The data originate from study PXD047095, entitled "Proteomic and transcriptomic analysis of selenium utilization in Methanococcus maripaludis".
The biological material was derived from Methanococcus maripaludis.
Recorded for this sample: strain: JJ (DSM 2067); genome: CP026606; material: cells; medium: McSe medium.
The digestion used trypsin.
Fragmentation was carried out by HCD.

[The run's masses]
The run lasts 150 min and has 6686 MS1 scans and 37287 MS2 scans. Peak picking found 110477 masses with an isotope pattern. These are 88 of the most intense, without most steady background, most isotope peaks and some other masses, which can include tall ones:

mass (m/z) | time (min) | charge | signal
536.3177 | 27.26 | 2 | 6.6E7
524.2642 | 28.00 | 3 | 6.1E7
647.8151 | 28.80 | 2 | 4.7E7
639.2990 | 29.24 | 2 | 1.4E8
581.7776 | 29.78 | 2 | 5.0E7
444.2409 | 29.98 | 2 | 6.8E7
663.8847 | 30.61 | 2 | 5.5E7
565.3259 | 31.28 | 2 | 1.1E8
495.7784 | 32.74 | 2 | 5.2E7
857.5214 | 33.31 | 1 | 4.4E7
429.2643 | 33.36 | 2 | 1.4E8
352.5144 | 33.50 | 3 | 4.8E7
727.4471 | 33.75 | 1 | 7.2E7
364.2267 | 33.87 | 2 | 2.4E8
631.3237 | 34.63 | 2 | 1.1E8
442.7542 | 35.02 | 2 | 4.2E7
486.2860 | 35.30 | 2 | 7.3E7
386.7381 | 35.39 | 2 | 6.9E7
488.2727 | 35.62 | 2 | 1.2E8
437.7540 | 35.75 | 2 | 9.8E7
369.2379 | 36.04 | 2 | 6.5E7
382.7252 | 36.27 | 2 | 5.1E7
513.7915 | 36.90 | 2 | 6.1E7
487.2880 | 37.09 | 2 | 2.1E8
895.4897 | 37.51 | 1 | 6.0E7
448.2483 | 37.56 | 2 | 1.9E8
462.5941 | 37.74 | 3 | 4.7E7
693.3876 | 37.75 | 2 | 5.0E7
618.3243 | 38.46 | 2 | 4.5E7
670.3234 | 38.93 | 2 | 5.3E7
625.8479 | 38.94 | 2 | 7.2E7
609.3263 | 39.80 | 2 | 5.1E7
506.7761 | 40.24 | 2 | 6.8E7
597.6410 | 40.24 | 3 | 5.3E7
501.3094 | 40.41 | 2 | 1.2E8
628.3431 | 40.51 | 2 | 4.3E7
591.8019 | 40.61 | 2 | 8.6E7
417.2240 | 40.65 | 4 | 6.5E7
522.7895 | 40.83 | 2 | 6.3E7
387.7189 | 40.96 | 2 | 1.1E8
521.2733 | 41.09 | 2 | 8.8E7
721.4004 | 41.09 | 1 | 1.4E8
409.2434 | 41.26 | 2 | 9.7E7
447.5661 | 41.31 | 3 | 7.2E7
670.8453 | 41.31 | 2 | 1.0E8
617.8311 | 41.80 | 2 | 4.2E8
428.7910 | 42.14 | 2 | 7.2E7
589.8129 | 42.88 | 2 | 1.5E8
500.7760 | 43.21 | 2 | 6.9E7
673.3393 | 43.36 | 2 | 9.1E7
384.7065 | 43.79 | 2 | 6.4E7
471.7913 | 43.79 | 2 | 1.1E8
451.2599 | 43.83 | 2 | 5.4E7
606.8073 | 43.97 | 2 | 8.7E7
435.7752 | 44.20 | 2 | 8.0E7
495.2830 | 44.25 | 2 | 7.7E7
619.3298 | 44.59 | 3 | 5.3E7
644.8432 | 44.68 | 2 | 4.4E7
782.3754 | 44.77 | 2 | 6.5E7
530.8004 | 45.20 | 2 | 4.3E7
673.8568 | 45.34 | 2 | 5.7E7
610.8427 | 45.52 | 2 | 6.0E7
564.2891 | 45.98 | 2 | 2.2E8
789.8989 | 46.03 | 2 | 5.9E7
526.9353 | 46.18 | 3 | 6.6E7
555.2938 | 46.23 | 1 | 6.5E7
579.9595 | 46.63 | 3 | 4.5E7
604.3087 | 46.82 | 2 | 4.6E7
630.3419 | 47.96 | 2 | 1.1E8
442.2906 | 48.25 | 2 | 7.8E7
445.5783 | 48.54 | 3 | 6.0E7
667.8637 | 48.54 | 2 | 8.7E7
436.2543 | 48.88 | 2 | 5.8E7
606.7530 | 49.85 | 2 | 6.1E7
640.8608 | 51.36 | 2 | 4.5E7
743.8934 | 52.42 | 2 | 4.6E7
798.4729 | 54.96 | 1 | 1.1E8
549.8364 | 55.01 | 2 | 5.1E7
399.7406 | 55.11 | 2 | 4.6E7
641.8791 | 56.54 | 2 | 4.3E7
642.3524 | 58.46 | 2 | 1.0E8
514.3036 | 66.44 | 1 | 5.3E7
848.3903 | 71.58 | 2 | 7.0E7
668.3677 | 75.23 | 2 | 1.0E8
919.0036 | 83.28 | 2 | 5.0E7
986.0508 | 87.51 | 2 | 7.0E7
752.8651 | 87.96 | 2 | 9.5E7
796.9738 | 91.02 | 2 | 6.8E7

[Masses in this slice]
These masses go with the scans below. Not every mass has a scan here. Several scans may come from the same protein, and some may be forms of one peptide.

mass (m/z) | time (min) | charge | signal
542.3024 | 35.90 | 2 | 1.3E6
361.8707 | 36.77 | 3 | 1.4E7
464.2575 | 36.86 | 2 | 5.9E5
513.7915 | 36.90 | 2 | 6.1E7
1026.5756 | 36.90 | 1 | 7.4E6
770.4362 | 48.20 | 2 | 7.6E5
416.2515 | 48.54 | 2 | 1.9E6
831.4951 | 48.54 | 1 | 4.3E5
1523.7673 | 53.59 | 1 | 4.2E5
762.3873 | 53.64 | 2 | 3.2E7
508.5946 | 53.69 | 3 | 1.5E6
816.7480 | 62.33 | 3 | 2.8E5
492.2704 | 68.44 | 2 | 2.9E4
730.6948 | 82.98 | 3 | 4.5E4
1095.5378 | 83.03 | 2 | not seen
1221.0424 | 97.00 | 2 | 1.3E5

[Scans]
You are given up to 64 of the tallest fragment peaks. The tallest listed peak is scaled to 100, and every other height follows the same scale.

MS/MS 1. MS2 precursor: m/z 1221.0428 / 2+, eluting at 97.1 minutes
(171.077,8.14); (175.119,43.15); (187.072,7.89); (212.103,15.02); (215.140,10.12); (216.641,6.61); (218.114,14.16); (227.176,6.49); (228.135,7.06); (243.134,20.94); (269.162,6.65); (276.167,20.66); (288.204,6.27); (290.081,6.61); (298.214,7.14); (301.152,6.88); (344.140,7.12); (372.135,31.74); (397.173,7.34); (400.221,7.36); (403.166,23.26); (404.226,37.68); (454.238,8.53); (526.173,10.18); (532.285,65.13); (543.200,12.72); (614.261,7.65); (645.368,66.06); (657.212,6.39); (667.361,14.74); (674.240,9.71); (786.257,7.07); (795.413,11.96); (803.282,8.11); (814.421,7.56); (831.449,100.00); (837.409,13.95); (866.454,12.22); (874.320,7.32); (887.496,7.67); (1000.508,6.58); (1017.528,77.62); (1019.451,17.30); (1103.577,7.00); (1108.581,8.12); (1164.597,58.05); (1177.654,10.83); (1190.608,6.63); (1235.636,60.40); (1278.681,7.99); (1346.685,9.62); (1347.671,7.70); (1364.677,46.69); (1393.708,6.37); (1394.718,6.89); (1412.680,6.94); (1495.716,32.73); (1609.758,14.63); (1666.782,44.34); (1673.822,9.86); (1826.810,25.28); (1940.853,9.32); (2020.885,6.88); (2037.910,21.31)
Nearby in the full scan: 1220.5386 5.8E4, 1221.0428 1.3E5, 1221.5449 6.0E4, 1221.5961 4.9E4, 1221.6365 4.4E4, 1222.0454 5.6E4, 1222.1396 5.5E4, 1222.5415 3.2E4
Interpreted peaks: 175.119 = y1, 276.167 = y2, 404.226 = y3, 532.285 = y4, 645.368 = y5, 831.449 = y6, 1017.528 = y7, 1164.597 = y8, 1235.636 = y9, 1364.677 = y10, 1495.716 = y11, 1609.758 = y12, 1666.782 = y13, 1826.810 = y14, 1940.853 = y15, 2037.910 = y16, 1019.451 = y16²⁺, 243.134 = b2, 403.166 = b3, 614.261 = b5, 814.421 = y6-NH3, 1000.508 = y7-NH3, 2020.885 = y16-NH3, 215.140 = a2, 212.103 = PN internal, 290.081 = EC(cam) internal, 372.135 = C(cam)PN internal, 543.200 = PNC(cam)GN internal, 674.240 = PNC(cam)GNM internal
Peptide: IEC(cam)PNC(cam)GNMEAFWWLQQTR via the M+1 peak, probability 99%

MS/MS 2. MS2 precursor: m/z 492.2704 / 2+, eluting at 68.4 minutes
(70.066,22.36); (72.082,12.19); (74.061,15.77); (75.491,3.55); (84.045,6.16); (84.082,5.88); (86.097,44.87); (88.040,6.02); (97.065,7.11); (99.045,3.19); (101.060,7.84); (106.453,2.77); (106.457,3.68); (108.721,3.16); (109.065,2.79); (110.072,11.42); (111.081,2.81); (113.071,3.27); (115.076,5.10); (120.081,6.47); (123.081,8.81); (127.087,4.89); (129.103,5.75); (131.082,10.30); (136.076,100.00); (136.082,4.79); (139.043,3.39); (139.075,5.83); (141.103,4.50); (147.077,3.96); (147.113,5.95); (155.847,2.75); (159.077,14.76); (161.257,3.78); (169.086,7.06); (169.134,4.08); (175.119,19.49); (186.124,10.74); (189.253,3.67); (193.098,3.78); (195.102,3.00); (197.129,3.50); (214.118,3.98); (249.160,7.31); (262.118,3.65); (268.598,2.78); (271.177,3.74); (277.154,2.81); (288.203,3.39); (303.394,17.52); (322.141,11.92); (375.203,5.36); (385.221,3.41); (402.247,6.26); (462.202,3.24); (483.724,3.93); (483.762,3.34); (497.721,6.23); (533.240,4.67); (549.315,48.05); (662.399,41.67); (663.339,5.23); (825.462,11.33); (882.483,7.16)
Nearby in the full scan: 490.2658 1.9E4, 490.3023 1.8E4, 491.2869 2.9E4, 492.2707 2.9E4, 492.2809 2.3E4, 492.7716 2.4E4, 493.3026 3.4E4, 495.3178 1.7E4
Interpreted peaks: 175.119 = y1, 288.203 = y2, 402.247 = y3, 549.315 = y4, 662.399 = y5, 825.462 = y6, 882.483 = y7, 159.077 = b2, 322.141 = b3, 271.177 = y2-NH3, 385.221 = y3-NH3, 74.061 = a1, 131.082 = a2, 249.160 = YL-CO internal, 262.118 = FN internal, 277.154 = YL internal, 375.203 = LFN internal, 86.097 = immonium L/I, 120.081 = immonium F, 136.076 = immonium Y
Peptide: TGYLFNIR, probability 99%

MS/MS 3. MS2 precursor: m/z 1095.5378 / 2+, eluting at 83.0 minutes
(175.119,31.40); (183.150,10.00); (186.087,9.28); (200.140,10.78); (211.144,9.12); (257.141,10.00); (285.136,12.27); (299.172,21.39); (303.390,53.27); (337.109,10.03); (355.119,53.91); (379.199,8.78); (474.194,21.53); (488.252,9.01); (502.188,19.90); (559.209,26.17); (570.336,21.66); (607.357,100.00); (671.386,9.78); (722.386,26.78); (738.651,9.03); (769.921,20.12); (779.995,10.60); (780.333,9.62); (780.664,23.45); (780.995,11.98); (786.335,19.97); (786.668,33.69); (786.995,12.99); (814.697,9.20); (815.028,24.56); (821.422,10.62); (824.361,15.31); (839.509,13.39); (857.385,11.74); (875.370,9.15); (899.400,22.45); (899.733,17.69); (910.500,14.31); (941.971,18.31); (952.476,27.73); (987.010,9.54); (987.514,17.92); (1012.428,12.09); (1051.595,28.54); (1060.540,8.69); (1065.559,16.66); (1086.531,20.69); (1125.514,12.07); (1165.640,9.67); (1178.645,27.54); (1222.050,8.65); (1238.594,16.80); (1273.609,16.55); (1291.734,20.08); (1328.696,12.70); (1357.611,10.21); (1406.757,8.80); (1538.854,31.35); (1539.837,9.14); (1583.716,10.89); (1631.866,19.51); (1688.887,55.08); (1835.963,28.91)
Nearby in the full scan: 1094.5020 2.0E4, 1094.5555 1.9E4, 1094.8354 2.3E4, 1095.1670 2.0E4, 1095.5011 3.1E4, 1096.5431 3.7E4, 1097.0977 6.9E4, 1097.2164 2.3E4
Interpreted peaks: 175.119 = y1, 607.357 = y5, 722.386 = y6, 952.476 = y8, 1065.559 = y9, 1178.645 = y10, 1291.734 = y11, 1406.757 = y12, 1631.866 = y14, 1688.887 = y15, 1835.963 = y16, 987.010 = y17²⁺, 355.119 = b3, 502.188 = b4, 559.209 = b5, 1012.428 = b9, 1125.514 = b10, 1238.594 = b11, 1583.716 = b14, 337.109 = b3-H2O, 474.194 = a4, 1086.531 = parent-H2O²⁺, 257.141 = HF-CO internal, 285.136 = HF internal, 987.514 = y17²⁺ isotope
Peptide: C(cam)GHFGPQDILITEN(deam)GIYVR, probability 99%

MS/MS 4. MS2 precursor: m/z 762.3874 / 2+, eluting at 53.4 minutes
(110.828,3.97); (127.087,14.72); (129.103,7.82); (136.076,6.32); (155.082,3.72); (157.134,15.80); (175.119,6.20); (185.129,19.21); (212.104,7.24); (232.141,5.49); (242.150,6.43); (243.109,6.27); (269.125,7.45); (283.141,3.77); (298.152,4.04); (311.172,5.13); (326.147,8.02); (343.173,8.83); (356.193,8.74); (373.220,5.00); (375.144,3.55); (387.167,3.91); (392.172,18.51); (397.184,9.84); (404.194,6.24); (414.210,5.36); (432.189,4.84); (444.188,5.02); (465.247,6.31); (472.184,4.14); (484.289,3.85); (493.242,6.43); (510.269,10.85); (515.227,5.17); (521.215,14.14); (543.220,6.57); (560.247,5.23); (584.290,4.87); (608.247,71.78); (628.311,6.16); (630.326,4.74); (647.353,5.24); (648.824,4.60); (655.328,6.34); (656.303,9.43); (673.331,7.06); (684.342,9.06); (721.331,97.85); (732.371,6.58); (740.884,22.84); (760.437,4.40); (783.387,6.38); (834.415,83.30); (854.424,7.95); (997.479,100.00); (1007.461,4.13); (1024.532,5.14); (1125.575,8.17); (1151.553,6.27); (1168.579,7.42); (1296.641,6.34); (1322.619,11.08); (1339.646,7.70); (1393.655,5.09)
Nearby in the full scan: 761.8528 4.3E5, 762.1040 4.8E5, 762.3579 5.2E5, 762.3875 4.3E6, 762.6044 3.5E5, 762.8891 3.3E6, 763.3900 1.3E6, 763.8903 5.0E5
Interpreted peaks: 175.119 = y1, 232.141 = y2, 392.172 = y3, 521.215 = y4, 608.247 = y5, 721.331 = y6, 834.415 = y7, 997.479 = y8, 1168.579 = y9, 1339.646 = y11, 185.129 = b2, 242.150 = b3, 356.193 = b4, 375.144 = y3-NH3, 1151.553 = y9-NH3, 1322.619 = y11-NH3, 1393.655 = y12-NH3, 510.269 = b5-NH3, 673.331 = b6-NH3, 157.134 = a2, 243.109 = AGN internal, 343.173 = GNK(carb) internal, 414.210 = AGNK(carb) internal, 136.076 = immonium Y
Peptide: IAGNK(carb)YILSEC(cam)GR, probability 90%

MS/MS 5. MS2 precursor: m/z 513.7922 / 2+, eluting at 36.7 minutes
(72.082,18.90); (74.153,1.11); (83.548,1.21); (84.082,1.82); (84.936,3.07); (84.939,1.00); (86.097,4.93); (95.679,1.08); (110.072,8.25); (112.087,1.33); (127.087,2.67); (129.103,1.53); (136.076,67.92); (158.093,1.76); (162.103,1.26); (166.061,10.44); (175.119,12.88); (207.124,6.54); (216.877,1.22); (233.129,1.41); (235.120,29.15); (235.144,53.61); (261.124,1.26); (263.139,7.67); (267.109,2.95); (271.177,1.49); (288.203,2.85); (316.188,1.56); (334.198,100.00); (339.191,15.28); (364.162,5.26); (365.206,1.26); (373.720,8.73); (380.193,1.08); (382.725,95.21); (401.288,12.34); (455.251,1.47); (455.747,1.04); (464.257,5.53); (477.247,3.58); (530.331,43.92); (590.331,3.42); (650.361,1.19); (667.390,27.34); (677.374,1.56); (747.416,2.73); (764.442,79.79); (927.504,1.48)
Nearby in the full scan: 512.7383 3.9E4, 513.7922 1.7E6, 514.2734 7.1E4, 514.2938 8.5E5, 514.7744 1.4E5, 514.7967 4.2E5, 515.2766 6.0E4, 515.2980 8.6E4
Interpreted peaks: 175.119 = y1, 288.203 = y2, 401.288 = y3, 530.331 = y4, 667.390 = y5, 334.198 = y5²⁺, 764.442 = y6, 382.725 = y6²⁺, 927.504 = y7, 464.257 = y7²⁺, 263.139 = b2, 158.093 = y1-NH3, 271.177 = y2-NH3, 650.361 = y5-NH3, 747.416 = y6-NH3, 373.720 = y6-H2O²⁺, 455.251 = y7-H2O²⁺, 455.747 = y7-NH3²⁺, 235.144 = a2, 207.124 = PH-CO internal, 233.129 = YP-CO internal, 235.120 = PH internal, 261.124 = YP internal, 267.109 = HE internal, 364.162 = PHE internal, 380.193 = HEI internal, 477.247 = PHEI internal, 590.331 = PHEIL internal, 72.082 = immonium V, 86.097 = immonium L/I, 110.072 = immonium H, 112.087 = immonium R-NH3, 136.076 = immonium Y
Peptide: VYPHEILR, probability 99%

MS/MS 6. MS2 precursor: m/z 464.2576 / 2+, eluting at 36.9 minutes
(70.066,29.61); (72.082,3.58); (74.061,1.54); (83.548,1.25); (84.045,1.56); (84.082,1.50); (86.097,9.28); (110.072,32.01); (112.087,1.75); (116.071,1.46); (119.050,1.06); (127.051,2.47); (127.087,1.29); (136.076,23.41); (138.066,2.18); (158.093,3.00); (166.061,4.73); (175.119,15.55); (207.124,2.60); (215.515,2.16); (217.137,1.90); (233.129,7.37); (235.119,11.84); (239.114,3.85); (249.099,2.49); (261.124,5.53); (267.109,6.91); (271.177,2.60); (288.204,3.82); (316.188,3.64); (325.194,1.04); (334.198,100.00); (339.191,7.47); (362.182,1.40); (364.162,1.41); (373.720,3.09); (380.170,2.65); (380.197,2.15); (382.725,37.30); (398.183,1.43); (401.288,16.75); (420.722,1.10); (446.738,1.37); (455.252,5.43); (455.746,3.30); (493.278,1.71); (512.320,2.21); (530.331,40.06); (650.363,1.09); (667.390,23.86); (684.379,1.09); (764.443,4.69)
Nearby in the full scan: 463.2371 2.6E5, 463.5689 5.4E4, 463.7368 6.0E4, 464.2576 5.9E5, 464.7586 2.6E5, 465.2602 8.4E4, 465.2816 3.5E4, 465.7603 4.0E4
Against scan 5, the neutral mass is about 99.07 Da lighter. Shared peaks include scan 5's y1, y2, y3, y4, y5, y5²⁺, y6 and y6²⁺.
Interpreted peaks: 175.119 = y1, 288.204 = y2, 401.288 = y3, 530.331 = y4, 667.390 = y5, 334.198 = y5²⁺, 764.443 = y6, 382.725 = y6²⁺, 261.124 = b2, 398.183 = b3, 158.093 = y1-NH3, 271.177 = y2-NH3, 512.320 = y4-H2O, 650.363 = y5-NH3, 325.194 = y5-H2O²⁺, 373.720 = y6-H2O²⁺, 380.170 = b3-H2O, 233.129 = a2, 455.252 = parent-H2O²⁺, 455.746 = parent-NH3²⁺, 207.124 = PH-CO internal, 235.119 = PH internal, 239.114 = HE-CO internal, 249.099 = HE-H2O internal, 267.109 = HE internal, 362.182 = HEI-H2O internal, 364.162 = PHE internal, 380.197 = HEI internal, 493.278 = HEIL internal, 70.066 = immonium P, 84.045 = immonium E-H2O, 86.097 = immonium L/I, 110.072 = immonium H, 112.087 = immonium R-NH3, 136.076 = immonium Y
Peptide: YPHEILR, probability 99%

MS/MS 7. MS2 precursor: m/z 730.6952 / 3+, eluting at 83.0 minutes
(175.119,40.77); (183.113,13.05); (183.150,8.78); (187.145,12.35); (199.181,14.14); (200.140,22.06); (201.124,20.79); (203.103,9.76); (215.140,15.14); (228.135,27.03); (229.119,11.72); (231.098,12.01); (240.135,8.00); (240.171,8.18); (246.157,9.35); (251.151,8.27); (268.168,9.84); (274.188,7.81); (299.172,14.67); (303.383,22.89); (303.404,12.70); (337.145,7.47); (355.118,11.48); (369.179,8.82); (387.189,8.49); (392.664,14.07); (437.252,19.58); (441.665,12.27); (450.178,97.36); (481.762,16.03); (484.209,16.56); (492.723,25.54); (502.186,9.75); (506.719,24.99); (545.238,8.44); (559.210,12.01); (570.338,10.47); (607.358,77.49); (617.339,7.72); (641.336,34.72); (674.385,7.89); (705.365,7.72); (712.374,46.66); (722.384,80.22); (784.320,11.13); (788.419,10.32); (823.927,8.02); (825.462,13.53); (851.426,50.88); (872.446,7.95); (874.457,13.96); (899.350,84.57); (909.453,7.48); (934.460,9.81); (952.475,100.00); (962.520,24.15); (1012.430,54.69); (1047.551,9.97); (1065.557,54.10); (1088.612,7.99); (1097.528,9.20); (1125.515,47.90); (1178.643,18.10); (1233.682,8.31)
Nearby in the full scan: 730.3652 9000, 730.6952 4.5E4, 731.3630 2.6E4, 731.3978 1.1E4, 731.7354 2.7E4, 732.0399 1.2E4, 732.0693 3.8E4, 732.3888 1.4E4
The same neutral mass as scan 3, in a different charge state and at about the same time. Shared peaks include that scan's b9, b10, y1, y5, y6, y8, y9 and y10.
Interpreted peaks: 175.119 = y1, 274.188 = y2, 437.252 = y3, 607.358 = y5, 722.384 = y6, 851.426 = y7, 952.475 = y8, 1065.557 = y9, 1178.643 = y10, 355.118 = b3, 502.186 = b4, 559.210 = b5, 784.320 = b7, 392.664 = b7²⁺, 899.350 = b8, 450.178 = b8²⁺, 1012.430 = b9, 506.719 = b9²⁺, 1125.515 = b10, 934.460 = y8-H2O, 1047.551 = y9-H2O, 441.665 = b8-NH3²⁺, 1097.528 = a10, 187.145 = IT-CO internal, 201.124 = DI-CO internal, 203.103 = TE-CO internal, 215.140 = IT internal, 229.119 = DI internal, 231.098 = TE internal
Peptide: C(cam)GHFGPQDILITEN(deam)GIYVR, probability 99%

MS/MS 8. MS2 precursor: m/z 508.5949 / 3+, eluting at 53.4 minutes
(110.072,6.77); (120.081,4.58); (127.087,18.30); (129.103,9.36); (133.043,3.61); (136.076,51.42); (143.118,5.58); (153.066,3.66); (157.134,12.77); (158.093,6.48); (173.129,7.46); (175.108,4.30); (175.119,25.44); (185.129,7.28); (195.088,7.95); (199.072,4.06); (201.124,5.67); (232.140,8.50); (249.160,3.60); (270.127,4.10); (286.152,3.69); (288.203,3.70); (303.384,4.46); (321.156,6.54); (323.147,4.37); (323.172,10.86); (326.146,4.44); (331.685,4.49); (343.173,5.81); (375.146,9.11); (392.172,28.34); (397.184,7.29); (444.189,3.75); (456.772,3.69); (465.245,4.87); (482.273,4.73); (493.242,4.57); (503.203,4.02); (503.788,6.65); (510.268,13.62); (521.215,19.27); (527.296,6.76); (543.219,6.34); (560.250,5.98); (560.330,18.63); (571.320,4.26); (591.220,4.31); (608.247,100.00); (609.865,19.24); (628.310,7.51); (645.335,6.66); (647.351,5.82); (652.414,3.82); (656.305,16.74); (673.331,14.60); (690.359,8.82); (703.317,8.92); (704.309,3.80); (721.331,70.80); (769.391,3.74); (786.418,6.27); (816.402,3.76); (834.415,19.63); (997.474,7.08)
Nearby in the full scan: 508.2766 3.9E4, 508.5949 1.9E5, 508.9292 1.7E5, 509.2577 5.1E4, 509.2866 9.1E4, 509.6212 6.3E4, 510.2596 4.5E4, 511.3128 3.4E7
The same neutral mass as scan 4, at another charge and at about the same time. The peaks in common include scan 4's y1, y2, y3, y4, y5, y6, y7 and y8.
Interpreted peaks: 175.119 = y1, 232.140 = y2, 392.172 = y3, 521.215 = y4, 608.247 = y5, 721.331 = y6, 834.415 = y7, 997.474 = y8, 185.129 = b2, 527.296 = b5, 690.359 = b6, 158.093 = y1-NH3, 375.146 = y3-NH3, 503.203 = y4-H2O, 591.220 = y5-NH3, 703.317 = y6-H2O, 704.309 = y6-NH3, 816.402 = y7-H2O, 510.268 = b5-NH3, 673.331 = b6-NH3, 786.418 = b7-NH3, 157.134 = a2, 173.129 = LS-CO internal, 201.124 = LS internal, 286.152 = NK(carb) internal, 343.173 = GNK(carb) internal, 133.043 = immonium C(cam), 136.076 = immonium Y
Peptide: IAGNK(carb)YILSEC(cam)GR, probability 90%

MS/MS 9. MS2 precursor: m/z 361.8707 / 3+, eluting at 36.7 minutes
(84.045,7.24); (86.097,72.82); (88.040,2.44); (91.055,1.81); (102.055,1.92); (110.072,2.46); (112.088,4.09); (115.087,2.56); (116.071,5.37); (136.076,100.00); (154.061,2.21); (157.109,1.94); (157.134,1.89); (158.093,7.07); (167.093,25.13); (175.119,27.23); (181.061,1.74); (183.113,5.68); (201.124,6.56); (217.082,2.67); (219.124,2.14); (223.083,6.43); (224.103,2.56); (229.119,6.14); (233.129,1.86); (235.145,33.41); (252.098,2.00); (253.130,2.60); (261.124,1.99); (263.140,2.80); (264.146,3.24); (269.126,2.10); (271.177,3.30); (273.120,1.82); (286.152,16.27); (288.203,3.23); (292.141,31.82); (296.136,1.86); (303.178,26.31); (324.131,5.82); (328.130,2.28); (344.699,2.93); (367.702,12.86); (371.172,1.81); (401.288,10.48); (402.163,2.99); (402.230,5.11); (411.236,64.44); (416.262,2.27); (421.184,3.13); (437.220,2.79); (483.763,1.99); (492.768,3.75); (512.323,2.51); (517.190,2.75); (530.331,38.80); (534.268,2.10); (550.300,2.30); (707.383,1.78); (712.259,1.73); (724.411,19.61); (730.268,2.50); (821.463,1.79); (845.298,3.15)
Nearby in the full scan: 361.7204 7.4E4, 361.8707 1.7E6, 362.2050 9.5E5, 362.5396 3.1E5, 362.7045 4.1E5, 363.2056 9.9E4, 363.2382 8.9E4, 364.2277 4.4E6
Against scan 5, the neutral mass is about 57.02 Da heavier. The peaks in common include scan 5's b2, y1, y2, y3 and y4. Moved by the same mass, divided by the ion's charge: scan 5's y5 to 724.411, y6 to 821.463, y6²⁺ to 411.236, y7²⁺ to 492.768.
Interpreted peaks: 175.119 = y1, 288.203 = y2, 401.288 = y3, 530.331 = y4, 724.411 = y5, 821.463 = y6, 411.236 = y6²⁺, 492.768 = y7²⁺, 263.140 = b2, 157.109 = y1-H2O, 158.093 = y1-NH3, 271.177 = y2-NH3, 512.323 = y4-H2O, 707.383 = y5-NH3, 402.230 = y6-H2O²⁺, 483.763 = y7-H2O²⁺, 235.145 = a2, 233.129 = YP-CO internal, 261.124 = YP internal, 264.146 = PH(cam)-CO internal, 292.141 = PH(cam) internal, 296.136 = H(cam)E-CO internal, 324.131 = H(cam)E internal, 421.184 = PH(cam)E internal, 534.268 = PH(cam)EI internal, 550.300 = H(cam)EIL internal, 84.045 = immonium E-H2O, 86.097 = immonium L/I, 102.055 = immonium E, 110.072 = immonium H, 112.088 = immonium R-NH3, 136.076 = immonium Y
Peptide: VYPH(cam)EILR, probability 75%; alternatively other, probability 25%

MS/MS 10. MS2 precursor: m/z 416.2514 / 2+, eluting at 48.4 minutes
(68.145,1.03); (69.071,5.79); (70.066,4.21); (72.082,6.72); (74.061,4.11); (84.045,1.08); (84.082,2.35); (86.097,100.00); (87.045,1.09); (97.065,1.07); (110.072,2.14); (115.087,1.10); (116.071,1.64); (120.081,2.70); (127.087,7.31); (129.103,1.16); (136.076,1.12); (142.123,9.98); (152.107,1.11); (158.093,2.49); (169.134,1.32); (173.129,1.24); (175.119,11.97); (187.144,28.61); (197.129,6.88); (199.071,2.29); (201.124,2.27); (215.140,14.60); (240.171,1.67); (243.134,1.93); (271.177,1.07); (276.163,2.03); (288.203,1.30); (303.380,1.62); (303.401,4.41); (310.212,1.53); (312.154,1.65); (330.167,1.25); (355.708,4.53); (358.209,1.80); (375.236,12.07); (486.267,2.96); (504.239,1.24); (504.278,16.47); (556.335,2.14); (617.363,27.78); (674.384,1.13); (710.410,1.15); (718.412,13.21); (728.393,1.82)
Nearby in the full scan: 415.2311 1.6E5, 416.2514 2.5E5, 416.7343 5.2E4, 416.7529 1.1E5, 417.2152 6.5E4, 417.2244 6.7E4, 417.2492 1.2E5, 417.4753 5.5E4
Interpreted peaks: 175.119 = y1, 288.203 = y2, 375.236 = y3, 504.278 = y4, 617.363 = y5, 718.412 = y6, 215.140 = b2, 158.093 = y1-NH3, 271.177 = y2-NH3, 358.209 = y3-NH3, 486.267 = y4-H2O, 197.129 = b2-H2O, 310.212 = b3-H2O, 187.144 = a2, 173.129 = SI-CO internal, 201.124 = SI internal, 243.134 = LE internal, 312.154 = LES-H2O internal, 330.167 = LES internal, 74.061 = immonium T, 84.045 = immonium E-H2O, 86.097 = immonium L/I
Peptide: ITLESIR, probability 99%

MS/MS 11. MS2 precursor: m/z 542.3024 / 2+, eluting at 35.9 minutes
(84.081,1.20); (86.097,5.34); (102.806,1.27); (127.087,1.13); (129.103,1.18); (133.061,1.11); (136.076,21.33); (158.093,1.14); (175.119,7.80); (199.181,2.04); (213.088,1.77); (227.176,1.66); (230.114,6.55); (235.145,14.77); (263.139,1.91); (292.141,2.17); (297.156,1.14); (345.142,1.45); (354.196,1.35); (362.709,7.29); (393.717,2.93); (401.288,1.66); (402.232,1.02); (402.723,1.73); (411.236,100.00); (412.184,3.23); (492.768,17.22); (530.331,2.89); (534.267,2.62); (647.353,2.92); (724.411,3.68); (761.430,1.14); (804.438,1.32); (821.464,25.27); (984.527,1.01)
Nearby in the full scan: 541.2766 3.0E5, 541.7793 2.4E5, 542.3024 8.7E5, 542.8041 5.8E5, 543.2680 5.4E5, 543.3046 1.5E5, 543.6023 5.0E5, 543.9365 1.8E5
Relative to scan 5, this peptide measures about 57.02 Da heavier. The peaks in common include that scan's b2, y1, y3 and y4. Shifted by that mass, divided by the ion's charge: scan 5's y5 to 724.411, y5²⁺ to 362.709, y6 to 821.464, y6²⁺ to 411.236, y7 to 984.527.
Interpreted peaks: 175.119 = y1, 401.288 = y3, 530.331 = y4, 724.411 = y5, 362.709 = y5²⁺, 821.464 = y6, 411.236 = y6²⁺, 984.527 = y7, 492.768 = y7²⁺, 263.139 = b2, 158.093 = y1-NH3, 354.196 = y5-NH3²⁺, 804.438 = y6-NH3, 402.232 = y6-H2O²⁺, 402.723 = y6-NH3²⁺, 235.145 = a2, 199.181 = IL-CO internal, 227.176 = IL internal, 292.141 = PH(cam) internal, 534.267 = PH(cam)EI internal, 647.353 = PH(cam)EIL internal, 86.097 = immonium L/I, 136.076 = immonium Y
Peptide: VYPH(cam)EILR, probability 75%; alternatively other, probability 25%

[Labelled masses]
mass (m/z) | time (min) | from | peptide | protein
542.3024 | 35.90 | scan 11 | VYPH(cam)EILR (uncertain) | rpl10e, if the peptide is right
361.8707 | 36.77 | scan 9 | VYPH(cam)EILR (uncertain) | rpl10e, if the peptide is right
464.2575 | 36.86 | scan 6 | YPHEILR | rpl10e
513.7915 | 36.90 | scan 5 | VYPHEILR | rpl10e
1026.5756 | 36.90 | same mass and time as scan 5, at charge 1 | VYPHEILR | rpl10e
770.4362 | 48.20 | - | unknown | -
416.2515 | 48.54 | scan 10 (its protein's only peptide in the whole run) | ITLESIR | Translin (A0A8T4H6U3) (rests on one peptide)
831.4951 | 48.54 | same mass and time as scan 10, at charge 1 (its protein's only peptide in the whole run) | ITLESIR | Translin (A0A8T4H6U3) (rests on one peptide)
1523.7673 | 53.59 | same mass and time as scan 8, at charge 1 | IAGNK(carb)YILSEC(cam)GR | rpl10e
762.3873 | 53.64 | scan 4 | IAGNK(carb)YILSEC(cam)GR | rpl10e
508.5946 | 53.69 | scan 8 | IAGNK(carb)YILSEC(cam)GR | rpl10e
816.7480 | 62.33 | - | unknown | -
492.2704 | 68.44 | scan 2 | TGYLFNIR | rpl10e
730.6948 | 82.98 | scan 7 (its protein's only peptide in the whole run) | C(cam)GHFGPQDILITEN(deam)GIYVR | Putative Zn finger protein (A0A2L1CBN8) (rests on one peptide)
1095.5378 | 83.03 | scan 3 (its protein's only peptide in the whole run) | C(cam)GHFGPQDILITEN(deam)GIYVR | Putative Zn finger protein (A0A2L1CBN8) (rests on one peptide)
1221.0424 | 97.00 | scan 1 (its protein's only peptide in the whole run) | IEC(cam)PNC(cam)GNMEAFWWLQQTR via the M+1 peak | Transcription factor S (A0A2L1CBP1) (rests on one peptide)

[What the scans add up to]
- Scans 2, 4, 5, 6 and 8: 4 peptides of Large ribosomal subunit protein uL16 (rpl10e, Q6LXR0). These scans cover residues 67-95 of its 173 residues. Scans 9 and 11 may belong here too.